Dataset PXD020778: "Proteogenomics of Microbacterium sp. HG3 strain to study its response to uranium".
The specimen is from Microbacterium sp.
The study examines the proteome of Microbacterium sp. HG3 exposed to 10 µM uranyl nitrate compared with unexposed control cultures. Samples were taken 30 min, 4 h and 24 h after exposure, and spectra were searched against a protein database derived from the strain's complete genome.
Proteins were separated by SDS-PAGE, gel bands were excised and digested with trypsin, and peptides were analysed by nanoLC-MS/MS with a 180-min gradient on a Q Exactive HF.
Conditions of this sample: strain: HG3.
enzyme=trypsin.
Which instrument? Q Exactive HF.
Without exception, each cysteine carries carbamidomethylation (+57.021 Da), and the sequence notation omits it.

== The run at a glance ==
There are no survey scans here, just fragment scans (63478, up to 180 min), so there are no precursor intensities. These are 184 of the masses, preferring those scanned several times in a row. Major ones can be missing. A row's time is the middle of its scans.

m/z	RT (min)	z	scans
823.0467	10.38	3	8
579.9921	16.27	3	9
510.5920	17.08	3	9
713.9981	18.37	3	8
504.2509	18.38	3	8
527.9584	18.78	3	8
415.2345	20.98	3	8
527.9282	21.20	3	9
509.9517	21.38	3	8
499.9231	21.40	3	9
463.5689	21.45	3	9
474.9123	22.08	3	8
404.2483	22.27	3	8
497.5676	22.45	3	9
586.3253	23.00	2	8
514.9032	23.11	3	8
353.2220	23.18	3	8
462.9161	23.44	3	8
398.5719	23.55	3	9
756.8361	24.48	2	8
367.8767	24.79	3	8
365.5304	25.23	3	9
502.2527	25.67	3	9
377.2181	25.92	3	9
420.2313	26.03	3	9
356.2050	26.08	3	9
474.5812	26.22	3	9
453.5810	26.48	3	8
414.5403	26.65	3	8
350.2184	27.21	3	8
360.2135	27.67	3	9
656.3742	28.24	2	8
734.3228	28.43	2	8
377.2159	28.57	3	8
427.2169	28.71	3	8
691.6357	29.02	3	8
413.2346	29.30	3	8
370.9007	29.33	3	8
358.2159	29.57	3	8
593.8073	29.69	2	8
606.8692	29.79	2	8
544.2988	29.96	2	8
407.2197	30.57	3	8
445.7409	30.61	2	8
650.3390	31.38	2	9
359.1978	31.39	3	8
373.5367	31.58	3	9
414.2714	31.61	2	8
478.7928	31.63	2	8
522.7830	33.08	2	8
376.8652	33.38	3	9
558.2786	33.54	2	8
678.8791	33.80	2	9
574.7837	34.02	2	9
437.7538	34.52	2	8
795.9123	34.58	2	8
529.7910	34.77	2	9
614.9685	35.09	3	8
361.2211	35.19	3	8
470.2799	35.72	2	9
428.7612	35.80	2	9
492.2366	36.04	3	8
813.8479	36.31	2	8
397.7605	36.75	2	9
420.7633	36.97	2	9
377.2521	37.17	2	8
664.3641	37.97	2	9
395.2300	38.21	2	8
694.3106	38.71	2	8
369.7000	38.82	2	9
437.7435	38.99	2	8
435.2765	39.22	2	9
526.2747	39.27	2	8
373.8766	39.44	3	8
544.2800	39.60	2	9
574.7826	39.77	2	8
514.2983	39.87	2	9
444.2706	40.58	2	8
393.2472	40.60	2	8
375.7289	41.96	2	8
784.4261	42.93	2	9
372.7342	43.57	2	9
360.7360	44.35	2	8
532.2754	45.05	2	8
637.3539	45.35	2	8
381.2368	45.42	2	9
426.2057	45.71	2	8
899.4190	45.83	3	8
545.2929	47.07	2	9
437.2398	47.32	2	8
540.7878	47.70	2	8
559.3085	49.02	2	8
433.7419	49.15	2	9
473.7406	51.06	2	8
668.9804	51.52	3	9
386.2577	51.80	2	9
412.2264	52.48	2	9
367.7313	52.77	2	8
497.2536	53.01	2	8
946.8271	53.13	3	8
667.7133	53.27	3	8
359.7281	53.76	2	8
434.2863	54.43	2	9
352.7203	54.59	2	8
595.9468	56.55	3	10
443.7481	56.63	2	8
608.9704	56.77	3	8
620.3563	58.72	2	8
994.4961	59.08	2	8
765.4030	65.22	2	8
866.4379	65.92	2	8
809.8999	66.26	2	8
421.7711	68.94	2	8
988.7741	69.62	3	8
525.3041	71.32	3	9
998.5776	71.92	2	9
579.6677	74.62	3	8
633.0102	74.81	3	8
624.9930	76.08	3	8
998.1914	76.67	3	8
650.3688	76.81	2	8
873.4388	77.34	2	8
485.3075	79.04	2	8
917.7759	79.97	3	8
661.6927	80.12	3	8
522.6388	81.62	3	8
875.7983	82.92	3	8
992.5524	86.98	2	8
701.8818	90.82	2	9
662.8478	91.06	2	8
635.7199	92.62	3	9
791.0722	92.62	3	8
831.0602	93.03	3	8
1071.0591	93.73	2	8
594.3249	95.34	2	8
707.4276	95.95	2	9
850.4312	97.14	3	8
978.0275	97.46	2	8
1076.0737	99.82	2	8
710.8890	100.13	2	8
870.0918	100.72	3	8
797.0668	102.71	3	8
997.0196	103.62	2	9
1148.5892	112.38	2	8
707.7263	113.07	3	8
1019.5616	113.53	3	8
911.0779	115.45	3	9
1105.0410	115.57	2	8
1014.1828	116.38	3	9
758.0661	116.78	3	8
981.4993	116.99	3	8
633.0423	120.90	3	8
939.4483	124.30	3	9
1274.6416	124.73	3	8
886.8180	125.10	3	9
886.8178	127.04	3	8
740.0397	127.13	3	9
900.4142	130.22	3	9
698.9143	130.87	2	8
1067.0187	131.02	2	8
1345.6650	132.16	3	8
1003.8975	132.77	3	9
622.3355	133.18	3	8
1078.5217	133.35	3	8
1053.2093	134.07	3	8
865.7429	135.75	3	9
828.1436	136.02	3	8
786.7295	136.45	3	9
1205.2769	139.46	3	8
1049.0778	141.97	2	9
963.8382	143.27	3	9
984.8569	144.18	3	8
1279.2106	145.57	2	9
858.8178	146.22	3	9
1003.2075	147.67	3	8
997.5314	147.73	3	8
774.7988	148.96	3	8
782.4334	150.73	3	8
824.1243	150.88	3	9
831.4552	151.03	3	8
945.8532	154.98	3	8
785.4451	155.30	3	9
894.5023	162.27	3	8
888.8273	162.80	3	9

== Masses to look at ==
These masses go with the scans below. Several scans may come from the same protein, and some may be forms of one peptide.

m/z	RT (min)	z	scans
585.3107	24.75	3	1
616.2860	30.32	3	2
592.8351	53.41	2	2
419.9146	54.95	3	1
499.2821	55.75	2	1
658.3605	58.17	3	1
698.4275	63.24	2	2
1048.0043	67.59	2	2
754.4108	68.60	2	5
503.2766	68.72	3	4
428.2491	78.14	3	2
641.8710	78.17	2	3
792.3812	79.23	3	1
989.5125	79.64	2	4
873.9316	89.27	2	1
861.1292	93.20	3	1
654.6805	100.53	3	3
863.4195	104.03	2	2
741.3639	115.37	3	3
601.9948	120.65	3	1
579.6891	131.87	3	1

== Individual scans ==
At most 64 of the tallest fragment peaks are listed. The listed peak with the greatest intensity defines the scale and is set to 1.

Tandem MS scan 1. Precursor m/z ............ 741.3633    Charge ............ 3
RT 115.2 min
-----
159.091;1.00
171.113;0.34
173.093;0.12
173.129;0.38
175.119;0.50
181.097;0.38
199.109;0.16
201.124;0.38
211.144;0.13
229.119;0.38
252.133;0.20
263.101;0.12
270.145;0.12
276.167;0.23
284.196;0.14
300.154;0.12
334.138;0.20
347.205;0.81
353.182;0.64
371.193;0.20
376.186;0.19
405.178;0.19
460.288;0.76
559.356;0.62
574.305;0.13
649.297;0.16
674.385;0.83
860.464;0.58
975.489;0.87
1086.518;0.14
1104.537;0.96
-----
Explained peaks:
175.119 y1
276.167 y2
347.205 y3
460.288 y4
559.356 y5
674.385 y6
860.464 y7
975.489 y8
1104.537 y9
405.178 b4
649.297 b6
1086.518 y9-H2O
171.113 internal PT-CO
173.093 internal TA
173.129 internal TV-CO
181.097 internal PT-H2O
199.109 internal PT
201.124 internal TV
229.119 internal DL
252.133 internal PTA-H2O
263.101 internal FD
270.145 internal PTA
284.196 internal VIA
334.138 internal AFD
371.193 internal PTAT
376.186 internal FDL
159.091 imm. W
Putative IDs: {"AAFDLMPTATVEDWDVIATR": 0.99}

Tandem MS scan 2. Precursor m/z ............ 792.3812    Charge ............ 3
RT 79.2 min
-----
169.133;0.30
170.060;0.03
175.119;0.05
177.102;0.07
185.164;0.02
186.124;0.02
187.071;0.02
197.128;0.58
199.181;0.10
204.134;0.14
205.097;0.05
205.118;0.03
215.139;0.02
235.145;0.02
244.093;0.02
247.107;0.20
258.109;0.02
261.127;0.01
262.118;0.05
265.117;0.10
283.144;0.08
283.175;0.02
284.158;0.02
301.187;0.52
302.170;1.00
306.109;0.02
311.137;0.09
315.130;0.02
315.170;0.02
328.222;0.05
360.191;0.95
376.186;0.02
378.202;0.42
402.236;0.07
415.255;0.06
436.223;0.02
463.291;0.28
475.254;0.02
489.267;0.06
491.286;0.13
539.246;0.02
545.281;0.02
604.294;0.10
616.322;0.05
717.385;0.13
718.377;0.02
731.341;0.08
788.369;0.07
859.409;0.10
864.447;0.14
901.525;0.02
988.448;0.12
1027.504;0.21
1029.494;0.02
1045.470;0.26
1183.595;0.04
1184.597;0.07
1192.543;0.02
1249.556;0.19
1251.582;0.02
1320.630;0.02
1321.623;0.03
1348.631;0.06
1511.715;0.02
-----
Explained peaks:
204.134 y2
301.187 y3
402.236 y4
489.267 y5
604.294 y6
717.385 y7
864.447 y8
1027.504 y9
1183.595 y11
545.281 b5
616.322 b6
731.341 b7
788.369 b8
859.409 b9
988.448 b10
1045.470 b11
1192.543 b12
1249.556 b13
1348.631 b14
1511.715 b15
186.124 y2-H2O
283.175 y3-H2O
284.158 y3-NH3
1320.630 a14
244.093 internal ADG
258.109 internal AAD
262.118 internal GFG
315.130 internal AADG
376.186 internal FID
539.246 internal YFID
1321.623 a14 13C
Putative IDs: {"RGPYAADGAEGFGVYFIDSTPGK": 0.99}

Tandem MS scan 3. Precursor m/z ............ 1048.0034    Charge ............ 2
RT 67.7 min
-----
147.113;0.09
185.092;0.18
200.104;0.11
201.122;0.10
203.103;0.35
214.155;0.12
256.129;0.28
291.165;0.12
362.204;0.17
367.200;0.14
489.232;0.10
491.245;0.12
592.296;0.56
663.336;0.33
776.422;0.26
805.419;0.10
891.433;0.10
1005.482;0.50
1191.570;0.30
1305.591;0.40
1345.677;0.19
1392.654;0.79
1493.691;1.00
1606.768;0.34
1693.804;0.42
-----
Explained peaks:
147.113 y1
362.204 y4
491.245 y5
592.296 y6
663.336 y7
776.422 y8
891.433 y9
1005.482 y10
1191.570 y11
1305.591 y12
1392.654 y13
1493.691 y14
1606.768 y15
1693.804 y16
203.103 b2
489.232 b5
201.122 y2-NH3
185.092 b2-H2O
256.129 b3-H2O
200.104 internal AQ
Putative IDs: {"TTAQSLTSNWNDLATESGAK": 0.99}

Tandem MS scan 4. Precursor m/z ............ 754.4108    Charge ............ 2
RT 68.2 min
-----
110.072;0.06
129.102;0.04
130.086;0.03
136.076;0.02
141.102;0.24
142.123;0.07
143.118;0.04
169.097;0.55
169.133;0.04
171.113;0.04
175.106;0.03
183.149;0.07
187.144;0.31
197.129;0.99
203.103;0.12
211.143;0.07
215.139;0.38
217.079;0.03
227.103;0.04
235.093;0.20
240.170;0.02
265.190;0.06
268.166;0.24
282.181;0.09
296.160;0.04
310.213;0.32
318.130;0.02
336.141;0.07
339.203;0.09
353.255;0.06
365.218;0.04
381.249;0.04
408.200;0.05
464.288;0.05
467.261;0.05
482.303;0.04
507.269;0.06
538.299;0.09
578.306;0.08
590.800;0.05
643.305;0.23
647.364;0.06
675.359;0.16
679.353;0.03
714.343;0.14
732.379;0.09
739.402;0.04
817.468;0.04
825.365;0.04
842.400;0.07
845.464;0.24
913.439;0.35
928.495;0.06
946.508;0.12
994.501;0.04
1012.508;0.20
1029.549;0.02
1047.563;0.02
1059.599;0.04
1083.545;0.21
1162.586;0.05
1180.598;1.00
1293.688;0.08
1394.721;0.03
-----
Explained peaks:
235.093 y2
336.141 y3
643.305 y6
714.343 y7
842.400 y8
913.439 y9
1012.508 y10
1083.545 y11
1180.598 y12
590.800 y12 2+
1293.688 y13
1394.721 y14
215.139 b2
1059.599 b11
217.079 y2-H2O
318.130 y3-H2O
994.501 y10-H2O
1162.586 y12-H2O
197.129 b2-H2O
310.213 b3-H2O
187.144 a2
141.102 internal PA-CO
143.118 internal AV-CO
169.097 internal PA
171.113 internal AV
175.106 internal TT-CO
183.149 internal LP-CO
203.103 internal TT
211.143 internal LP
268.166 internal PAV
282.181 internal LPA
339.203 internal PAVA
381.249 internal LPAV
408.200 internal AQAH
467.261 internal PAVAQ
538.299 internal PAVAQA
110.072 imm. H
Putative IDs: {"ITLPAVAQAHGLTTD": 0.99}

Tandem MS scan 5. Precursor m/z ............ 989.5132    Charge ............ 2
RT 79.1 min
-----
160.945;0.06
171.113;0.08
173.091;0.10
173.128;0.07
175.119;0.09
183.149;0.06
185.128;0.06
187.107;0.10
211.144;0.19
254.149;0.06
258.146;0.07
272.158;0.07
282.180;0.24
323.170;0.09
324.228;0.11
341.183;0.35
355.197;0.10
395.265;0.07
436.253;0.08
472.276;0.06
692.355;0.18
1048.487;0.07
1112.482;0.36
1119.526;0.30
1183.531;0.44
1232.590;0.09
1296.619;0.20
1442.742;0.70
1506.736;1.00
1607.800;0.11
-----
Explained peaks:
175.119 y1
692.355 y6
1112.482 y10
1183.531 y11
1296.619 y12
1506.736 y14
1607.800 y15
472.276 b5
1048.487 y10-CH4SO
1119.526 y11-CH4SO
1442.742 y14-CH4SO
282.180 b3-H2O
173.128 a2
171.113 internal VA
173.091 internal AT
183.149 internal PL-CO
185.128 internal LA
187.107 internal SV
211.144 internal PL
258.146 internal SVA
324.228 internal PLL
395.265 internal PLLA
Putative IDs: {"ISVATPLLASAM[Oxidation]DTVTESR": 0.85}

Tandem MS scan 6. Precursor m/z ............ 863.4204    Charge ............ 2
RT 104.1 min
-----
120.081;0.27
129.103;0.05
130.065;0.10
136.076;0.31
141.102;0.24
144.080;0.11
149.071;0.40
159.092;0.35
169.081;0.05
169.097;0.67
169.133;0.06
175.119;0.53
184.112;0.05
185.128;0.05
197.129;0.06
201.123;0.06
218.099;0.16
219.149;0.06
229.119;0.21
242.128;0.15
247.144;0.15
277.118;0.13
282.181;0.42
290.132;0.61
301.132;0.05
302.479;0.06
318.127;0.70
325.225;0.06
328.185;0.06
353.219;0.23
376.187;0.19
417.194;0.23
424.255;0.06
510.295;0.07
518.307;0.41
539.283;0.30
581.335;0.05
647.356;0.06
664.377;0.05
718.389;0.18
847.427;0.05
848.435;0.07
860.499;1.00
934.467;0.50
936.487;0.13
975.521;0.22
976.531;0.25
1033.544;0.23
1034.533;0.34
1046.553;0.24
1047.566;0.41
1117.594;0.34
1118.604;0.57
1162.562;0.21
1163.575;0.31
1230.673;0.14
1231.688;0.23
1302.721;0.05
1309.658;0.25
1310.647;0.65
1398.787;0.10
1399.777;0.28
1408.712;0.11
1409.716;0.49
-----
Explained peaks:
175.119 y1
518.307 y4
647.356 y5
718.389 y6
847.427 y7
934.467 y8
1033.544 y9
1162.562 y10
1309.658 y11
1408.712 y12
318.127 b2
417.194 b3
290.132 a2
376.187 internal VFE
120.081 imm. F
159.092 imm. W
Putative IDs: {"WMVFEVSEAEPFVR": 0.99}
Looks chimeric with: LDVPALAADPVSAAFIR (2+), giving b2 229.119, b3 328.185, y6 664.377, y8 860.499, y9 975.521, y11 1117.594

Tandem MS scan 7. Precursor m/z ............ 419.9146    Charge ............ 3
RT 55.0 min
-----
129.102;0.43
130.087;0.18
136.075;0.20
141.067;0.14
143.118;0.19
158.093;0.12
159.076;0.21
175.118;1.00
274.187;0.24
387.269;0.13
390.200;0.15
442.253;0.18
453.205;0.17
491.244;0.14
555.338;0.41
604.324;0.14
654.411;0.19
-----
Explained peaks:
390.200 y4
491.244 y5
604.324 y6
442.253 b3
555.338 b4
654.411 b5
129.102 y1-H2O
130.087 y1-NH3
Putative IDs: {"RVWLVLTGADK": 0.99}

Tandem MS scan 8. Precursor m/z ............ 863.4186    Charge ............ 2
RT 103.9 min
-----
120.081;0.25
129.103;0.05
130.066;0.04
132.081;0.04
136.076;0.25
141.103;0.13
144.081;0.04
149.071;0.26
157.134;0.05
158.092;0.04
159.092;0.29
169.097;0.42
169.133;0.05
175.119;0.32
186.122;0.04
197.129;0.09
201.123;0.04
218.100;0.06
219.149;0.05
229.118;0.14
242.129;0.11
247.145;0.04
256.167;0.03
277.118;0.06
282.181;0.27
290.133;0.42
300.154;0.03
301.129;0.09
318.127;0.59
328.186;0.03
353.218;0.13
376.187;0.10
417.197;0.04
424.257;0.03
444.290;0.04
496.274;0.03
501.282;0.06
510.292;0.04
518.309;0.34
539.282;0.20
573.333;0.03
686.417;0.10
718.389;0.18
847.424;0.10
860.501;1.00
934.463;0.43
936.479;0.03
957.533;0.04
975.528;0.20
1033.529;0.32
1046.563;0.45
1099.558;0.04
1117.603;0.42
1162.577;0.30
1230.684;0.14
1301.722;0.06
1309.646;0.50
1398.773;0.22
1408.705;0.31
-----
The same precursor as scan 6 and at about the same time. Shared peaks include scan 6's y4, y6, y7, y8, y9, y10, y11 and y12.
Explained peaks:
175.119 y1
518.309 y4
718.389 y6
847.424 y7
934.463 y8
1033.529 y9
1162.577 y10
1309.646 y11
1408.705 y12
318.127 b2
417.197 b3
158.092 y1-NH3
501.282 y4-NH3
290.133 a2
219.149 internal VF-CO
247.145 internal VF
277.118 internal FE
376.187 internal VFE
120.081 imm. F
159.092 imm. W
Putative IDs: {"WMVFEVSEAEPFVR": 0.99}
Looks chimeric with: LDVPALAADPVSAAFIR (2+), giving b2 229.118, b3 328.186, b5 496.274, y8 860.501, y9 975.528, y10 1046.563, y11 1117.603, y12 1230.684, y13 1301.722, y14 1398.773

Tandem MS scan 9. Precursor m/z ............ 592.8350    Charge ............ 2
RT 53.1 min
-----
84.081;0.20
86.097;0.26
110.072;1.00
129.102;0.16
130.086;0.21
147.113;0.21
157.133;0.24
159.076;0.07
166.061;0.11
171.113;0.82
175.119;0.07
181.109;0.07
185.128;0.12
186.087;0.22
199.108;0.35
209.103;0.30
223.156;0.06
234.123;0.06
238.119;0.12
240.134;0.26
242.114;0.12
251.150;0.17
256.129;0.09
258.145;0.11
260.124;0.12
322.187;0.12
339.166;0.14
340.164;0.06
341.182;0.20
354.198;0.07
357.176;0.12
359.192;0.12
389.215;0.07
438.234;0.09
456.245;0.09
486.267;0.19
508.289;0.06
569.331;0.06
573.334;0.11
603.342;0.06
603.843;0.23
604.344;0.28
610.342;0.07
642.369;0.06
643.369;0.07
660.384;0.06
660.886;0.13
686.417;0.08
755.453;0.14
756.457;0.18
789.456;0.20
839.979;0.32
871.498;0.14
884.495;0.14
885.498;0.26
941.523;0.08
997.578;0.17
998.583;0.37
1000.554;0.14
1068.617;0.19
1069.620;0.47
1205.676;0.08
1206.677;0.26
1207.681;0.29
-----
Explained peaks:
175.119 y1
389.215 y3
573.334 y5
686.417 y6
871.498 y8
185.128 b2
157.133 a2
86.097 imm. L/I
Putative IDs: {"ALEGQIALVDR": 0.90}

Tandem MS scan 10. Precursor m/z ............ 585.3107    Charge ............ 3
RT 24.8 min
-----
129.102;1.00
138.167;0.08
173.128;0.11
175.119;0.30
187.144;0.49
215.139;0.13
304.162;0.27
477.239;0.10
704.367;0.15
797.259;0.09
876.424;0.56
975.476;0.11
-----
Explained peaks:
175.119 y1
477.239 y5
704.367 y7
876.424 y9
975.476 y10
Putative IDs: {"KSLAELHVGDQVASGSR": 0.90}

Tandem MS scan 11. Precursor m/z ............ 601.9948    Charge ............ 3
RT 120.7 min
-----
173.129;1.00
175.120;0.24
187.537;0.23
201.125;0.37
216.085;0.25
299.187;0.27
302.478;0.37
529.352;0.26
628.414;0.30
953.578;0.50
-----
Explained peaks:
175.120 y1
529.352 y5
628.414 y6
953.578 y9
201.125 b2
173.129 a2
Putative IDs: {"SILDSGFMPEVVVAIAR": 0.90}

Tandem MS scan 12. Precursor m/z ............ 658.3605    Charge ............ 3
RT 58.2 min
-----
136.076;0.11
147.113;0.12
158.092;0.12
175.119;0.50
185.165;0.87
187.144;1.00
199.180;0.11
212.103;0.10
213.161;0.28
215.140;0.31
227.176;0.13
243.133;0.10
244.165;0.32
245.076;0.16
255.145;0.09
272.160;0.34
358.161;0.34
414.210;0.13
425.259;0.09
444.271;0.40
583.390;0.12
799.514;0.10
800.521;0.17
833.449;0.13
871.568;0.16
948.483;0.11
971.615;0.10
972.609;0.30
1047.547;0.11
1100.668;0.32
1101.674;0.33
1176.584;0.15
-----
Explained peaks: nothing assigned
Putative IDs: unidentified

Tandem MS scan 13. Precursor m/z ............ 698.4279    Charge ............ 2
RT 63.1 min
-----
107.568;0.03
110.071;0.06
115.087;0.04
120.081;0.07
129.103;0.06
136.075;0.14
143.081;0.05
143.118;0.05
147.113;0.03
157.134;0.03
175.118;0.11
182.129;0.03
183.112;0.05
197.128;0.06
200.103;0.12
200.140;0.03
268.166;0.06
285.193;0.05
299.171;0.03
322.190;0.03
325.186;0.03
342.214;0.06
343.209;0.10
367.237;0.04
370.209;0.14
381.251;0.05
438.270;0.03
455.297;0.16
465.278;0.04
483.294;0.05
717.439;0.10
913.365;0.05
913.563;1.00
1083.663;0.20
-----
Explained peaks:
175.118 y1
343.209 y3
717.439 y6
913.563 y8
1083.663 y10
143.081 b2
200.103 b3
370.209 b5
483.294 b6
465.278 b6-H2O
115.087 a2
342.214 a5
455.297 a6
197.128 internal PV
268.166 internal GLP
299.171 internal AGLG
367.237 internal GLPV
381.251 internal LGLP
120.081 imm. F
Putative IDs: {"AAGLGLPVFVKPAR": 0.99}

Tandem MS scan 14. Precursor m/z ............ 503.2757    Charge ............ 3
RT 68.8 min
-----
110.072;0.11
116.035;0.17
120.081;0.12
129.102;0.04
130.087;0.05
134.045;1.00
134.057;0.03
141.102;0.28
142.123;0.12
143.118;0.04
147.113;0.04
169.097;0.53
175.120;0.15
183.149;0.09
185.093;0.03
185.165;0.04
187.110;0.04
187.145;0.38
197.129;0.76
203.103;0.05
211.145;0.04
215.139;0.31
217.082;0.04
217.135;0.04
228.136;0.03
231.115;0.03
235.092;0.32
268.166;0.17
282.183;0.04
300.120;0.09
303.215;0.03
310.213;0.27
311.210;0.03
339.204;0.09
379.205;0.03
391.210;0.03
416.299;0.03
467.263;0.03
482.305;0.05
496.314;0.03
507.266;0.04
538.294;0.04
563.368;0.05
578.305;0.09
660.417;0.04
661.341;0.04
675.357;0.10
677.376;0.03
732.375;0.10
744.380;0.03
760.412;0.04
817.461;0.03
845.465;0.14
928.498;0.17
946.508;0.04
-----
Explained peaks:
134.045 y1
235.092 y2
215.139 b2
496.314 b5
116.035 y1-H2O
217.082 y2-H2O
197.129 b2-H2O
310.213 b3-H2O
187.145 a2
141.102 internal PA-CO
169.097 internal PA
183.149 internal LP-CO
185.093 internal TT-H2O
203.103 internal TT
211.145 internal LP
268.166 internal PAV
282.183 internal LPA
339.204 internal PAVA
467.263 internal PAVAQ
538.294 internal PAVAQA
110.072 imm. H
Putative IDs: {"ITLPAVAQAHGLTTD": 0.90}

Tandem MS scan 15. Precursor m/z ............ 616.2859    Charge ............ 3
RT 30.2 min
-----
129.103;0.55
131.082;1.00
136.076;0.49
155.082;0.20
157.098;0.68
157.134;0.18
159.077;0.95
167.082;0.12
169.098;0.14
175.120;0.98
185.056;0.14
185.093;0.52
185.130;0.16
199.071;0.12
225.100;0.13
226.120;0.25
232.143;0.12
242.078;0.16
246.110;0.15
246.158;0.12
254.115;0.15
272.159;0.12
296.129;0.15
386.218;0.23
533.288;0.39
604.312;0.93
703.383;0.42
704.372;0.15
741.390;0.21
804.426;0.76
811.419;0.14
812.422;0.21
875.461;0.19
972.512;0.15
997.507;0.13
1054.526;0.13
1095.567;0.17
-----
Explained peaks:
175.120 y1
232.143 y2
386.218 y4
533.288 y5
604.312 y6
741.390 y7
812.422 y8
997.507 y10
1054.526 y11
159.077 b2
246.110 b3
131.082 a2
155.082 internal GP
157.098 internal SP-CO
167.082 internal SP-H2O
185.093 internal SP
136.076 imm. Y
Putative IDs: {"SASPSEYAGANAHAFGPGR": 0.99}

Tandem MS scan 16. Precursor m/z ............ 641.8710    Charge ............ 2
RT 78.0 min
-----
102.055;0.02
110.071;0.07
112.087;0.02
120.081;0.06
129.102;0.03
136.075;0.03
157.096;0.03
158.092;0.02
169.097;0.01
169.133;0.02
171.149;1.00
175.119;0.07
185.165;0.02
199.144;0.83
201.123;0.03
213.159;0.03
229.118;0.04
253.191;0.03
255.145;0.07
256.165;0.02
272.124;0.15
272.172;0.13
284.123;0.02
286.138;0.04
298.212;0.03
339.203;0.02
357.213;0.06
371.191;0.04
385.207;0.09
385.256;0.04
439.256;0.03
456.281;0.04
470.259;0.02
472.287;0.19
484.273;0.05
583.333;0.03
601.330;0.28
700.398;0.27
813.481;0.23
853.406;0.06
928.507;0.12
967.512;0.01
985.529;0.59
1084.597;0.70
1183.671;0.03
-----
Explained peaks:
175.119 y1
272.172 y2
385.256 y3
472.287 y4
601.330 y5
700.398 y6
813.481 y7
928.507 y8
985.529 y9
1084.597 y10
1183.671 y11
199.144 b2
298.212 b3
470.259 b5
158.092 y1-NH3
255.145 y2-NH3
967.512 y9-H2O
583.333 y11-H2O 2+
171.149 a2
129.102 internal VG-CO
157.096 internal VG
185.165 internal LV-CO
201.123 internal SL
213.159 internal LV
229.118 internal DL
256.165 internal VVG
272.124 internal VGD
286.138 internal GDL
371.191 internal VVGD
385.207 internal VGDL
102.055 imm. E
112.087 imm. R-NH3
Putative IDs: {"VVVGDLVESLPR": 0.99}

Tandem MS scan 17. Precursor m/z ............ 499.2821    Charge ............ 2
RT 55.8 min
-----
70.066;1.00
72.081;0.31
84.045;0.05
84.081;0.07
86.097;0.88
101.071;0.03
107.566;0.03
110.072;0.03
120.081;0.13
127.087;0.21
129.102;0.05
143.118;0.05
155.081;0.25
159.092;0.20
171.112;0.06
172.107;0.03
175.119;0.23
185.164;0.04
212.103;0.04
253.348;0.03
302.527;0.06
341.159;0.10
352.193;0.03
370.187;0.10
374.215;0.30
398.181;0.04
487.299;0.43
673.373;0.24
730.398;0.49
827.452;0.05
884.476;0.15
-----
Explained peaks:
175.119 y1
374.215 y3
487.299 y4
673.373 y5
730.398 y6
827.452 y7
884.476 y8
171.112 b2
143.118 a2
127.087 internal GP-CO
155.081 internal GP
212.103 internal GPG
341.159 internal PGW
398.181 internal GPGW
70.066 imm. P
84.045 imm. Q-NH3
86.097 imm. L/I
101.071 imm. Q
159.092 imm. W
Putative IDs: {"LGPGWLAQR": 0.99}
Protein: Thiol reductant ABC exporter subunit CydD (MLI01_29450, A0A4Y4BC95, Microbacterium maritypicum)

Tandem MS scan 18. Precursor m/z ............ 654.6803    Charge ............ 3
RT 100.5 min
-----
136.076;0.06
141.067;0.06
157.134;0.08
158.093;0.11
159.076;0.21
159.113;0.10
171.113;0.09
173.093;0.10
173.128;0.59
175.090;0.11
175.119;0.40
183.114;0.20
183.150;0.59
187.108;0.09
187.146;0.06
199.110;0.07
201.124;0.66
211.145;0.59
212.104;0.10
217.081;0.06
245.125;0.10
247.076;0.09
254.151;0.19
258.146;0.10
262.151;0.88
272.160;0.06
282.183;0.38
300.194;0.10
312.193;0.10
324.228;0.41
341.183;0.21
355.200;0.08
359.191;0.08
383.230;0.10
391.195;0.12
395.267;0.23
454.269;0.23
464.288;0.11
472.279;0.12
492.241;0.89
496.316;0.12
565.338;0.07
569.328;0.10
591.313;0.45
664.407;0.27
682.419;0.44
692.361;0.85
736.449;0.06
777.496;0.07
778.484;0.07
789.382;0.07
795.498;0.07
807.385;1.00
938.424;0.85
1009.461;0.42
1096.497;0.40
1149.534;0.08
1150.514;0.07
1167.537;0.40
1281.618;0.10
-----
Compared with scan 5, the neutral mass is about 15.99 Da lighter. Shared peaks include that scan's b5, y1 and y6. Moved by the same mass: scan 5's y10 to 1096.497, y11 to 1167.537.
Explained peaks:
175.119 y1
262.151 y2
391.195 y3
492.241 y4
591.313 y5
692.361 y6
807.385 y7
938.424 y8
1009.461 y9
1096.497 y10
1167.537 y11
201.124 b2
300.194 b3
472.279 b5
569.328 b6
682.419 b7
795.498 b8
158.093 y1-NH3
245.125 y2-NH3
789.382 y7-H2O
1149.534 y11-H2O
1150.514 y11-NH3
183.114 b2-H2O
282.183 b3-H2O
454.269 b5-H2O
664.407 b7-H2O
777.496 b8-H2O
173.128 a2
141.067 internal AS-H2O
159.076 internal AS
159.113 internal SV-CO
171.113 internal VA
173.093 internal AT
183.150 internal PL-CO
187.108 internal SV
199.110 internal TP
211.145 internal PL
217.081 internal DT
247.076 internal MD
254.151 internal VAT-H2O
258.146 internal SVA
272.160 internal VAT
312.193 internal TPL
324.228 internal PLL
359.191 internal SVAT
383.230 internal ATPL
395.267 internal PLLA
Putative IDs: {"ISVATPLLASAMDTVTESR": 0.99}

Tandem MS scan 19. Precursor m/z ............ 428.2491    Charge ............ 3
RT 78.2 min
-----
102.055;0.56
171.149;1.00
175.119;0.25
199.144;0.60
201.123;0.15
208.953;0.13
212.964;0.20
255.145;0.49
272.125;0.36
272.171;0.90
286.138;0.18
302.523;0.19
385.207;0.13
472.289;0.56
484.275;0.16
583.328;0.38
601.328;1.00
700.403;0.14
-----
Same neutral mass as scan 16, in a different charge state and at about the same time. Shared peaks include that scan's b2, y1, y2, y4, y5 and y6.
Explained peaks:
175.119 y1
272.171 y2
472.289 y4
601.328 y5
700.403 y6
199.144 b2
255.145 y2-NH3
171.149 a2
201.123 internal SL
272.125 internal VGD
286.138 internal GDL
385.207 internal VGDL
102.055 imm. E
Putative IDs: {"VVVGDLVESLPR": 0.99}

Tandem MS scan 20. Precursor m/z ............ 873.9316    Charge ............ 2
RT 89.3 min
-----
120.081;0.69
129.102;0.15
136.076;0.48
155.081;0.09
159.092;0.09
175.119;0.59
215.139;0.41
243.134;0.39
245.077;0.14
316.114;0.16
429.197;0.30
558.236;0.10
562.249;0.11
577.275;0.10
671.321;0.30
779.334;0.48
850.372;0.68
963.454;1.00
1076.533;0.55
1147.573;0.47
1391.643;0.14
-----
Explained peaks:
175.119 y1
577.275 y5
779.334 y7
850.372 y8
963.454 y9
1076.533 y10
1147.573 y11
1391.643 y13
243.134 b2
671.321 b6
215.139 a2
245.077 internal DE
316.114 internal DEA
429.197 internal IDEA
Putative IDs: {"EIIDEAIIASDEMAAR": 0.99}

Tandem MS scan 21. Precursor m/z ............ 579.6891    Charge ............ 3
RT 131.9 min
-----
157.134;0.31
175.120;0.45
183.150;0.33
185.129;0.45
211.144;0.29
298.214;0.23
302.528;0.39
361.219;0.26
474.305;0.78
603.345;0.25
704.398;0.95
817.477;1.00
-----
Explained peaks:
175.120 y1
361.219 y3
474.305 y4
603.345 y5
704.398 y6
817.477 y7
185.129 b2
298.214 b3
157.134 a2
183.150 internal PL-CO
211.144 internal PL
Putative IDs: {"LALLGLEPLLTELSVR": 0.99}

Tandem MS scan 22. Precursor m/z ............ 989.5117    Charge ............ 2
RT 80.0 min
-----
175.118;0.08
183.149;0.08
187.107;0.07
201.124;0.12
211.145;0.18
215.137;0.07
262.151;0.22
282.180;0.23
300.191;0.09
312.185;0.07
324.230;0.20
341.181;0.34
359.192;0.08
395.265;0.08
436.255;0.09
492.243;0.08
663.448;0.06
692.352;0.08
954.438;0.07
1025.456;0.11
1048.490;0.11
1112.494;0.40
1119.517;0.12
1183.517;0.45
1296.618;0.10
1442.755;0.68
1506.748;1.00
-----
The same precursor as scan 5. Shared peaks include scan 5's y1, y6, y10, y11, y12 and y14.
Explained peaks:
175.118 y1
262.151 y2
492.243 y4
692.352 y6
954.438 y8
1025.456 y9
1112.494 y10
1183.517 y11
1296.618 y12
1506.748 y14
201.124 b2
300.191 b3
1048.490 y10-CH4SO
1442.755 y14-CH4SO
282.180 b3-H2O
183.149 internal PL-CO
187.107 internal SV
211.145 internal PL
324.230 internal PLL
359.192 internal SVAT
395.265 internal PLLA
Putative IDs: {"ISVATPLLASAM[Oxidation]DTVTESR": 0.99}

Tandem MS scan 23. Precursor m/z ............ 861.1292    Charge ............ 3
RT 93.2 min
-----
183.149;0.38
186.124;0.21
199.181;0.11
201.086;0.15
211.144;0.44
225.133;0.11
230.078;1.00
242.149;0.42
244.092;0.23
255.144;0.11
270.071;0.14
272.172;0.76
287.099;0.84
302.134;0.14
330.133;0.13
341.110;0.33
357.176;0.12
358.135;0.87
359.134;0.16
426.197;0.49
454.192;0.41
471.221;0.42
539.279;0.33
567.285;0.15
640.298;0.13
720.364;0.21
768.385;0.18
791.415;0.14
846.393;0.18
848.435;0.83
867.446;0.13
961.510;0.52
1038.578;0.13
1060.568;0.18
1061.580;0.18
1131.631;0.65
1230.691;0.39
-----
Explained peaks:
272.172 y2
720.364 y6
791.415 y7
848.435 y8
961.510 y9
1060.568 y10
1131.631 y11
1230.691 y12
230.078 b2
287.099 b3
358.135 b4
471.221 b5
255.144 y2-NH3
270.071 b3-NH3
341.110 b4-NH3
454.192 b5-NH3
567.285 b6-NH3
183.149 internal LP-CO
211.144 internal LP
242.149 internal GAL
244.092 internal DQ
302.134 internal ATE
357.176 internal DGAL
640.298 internal PLADDQ
1061.580 y10 13C
Putative IDs: {"NDGALLPLADDQKVAVIGAFATEPR": 0.99}

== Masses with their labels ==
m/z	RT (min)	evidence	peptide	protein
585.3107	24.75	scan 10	KSLAELHVGDQVASGSR	-
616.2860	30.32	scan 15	SASPSEYAGANAHAFGPGR	-
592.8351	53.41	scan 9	ALEGQIALVDR	-
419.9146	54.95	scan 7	RVWLVLTGADK	-
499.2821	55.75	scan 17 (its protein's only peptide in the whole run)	LGPGWLAQR	Thiol reductant ABC exporter subunit CydD (A0A4Y4BC95) (rests on one peptide)
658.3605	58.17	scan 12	unknown	-
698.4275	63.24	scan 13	AAGLGLPVFVKPAR	-
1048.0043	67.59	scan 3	TTAQSLTSNWNDLATESGAK	-
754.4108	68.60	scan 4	ITLPAVAQAHGLTTD	-
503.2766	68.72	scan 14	ITLPAVAQAHGLTTD	-
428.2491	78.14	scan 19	VVVGDLVESLPR	-
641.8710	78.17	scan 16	VVVGDLVESLPR	-
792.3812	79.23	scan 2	RGPYAADGAEGFGVYFIDSTPGK	-
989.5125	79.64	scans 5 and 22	ISVATPLLASAM[Oxidation]DTVTESR	-
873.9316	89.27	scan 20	EIIDEAIIASDEMAAR	-
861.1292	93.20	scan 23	NDGALLPLADDQKVAVIGAFATEPR	-
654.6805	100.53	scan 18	ISVATPLLASAMDTVTESR	-
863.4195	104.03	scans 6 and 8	WMVFEVSEAEPFVR	-
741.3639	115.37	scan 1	AAFDLMPTATVEDWDVIATR	-
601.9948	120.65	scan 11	SILDSGFMPEVVVAIAR	-
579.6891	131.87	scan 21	LALLGLEPLLTELSVR	-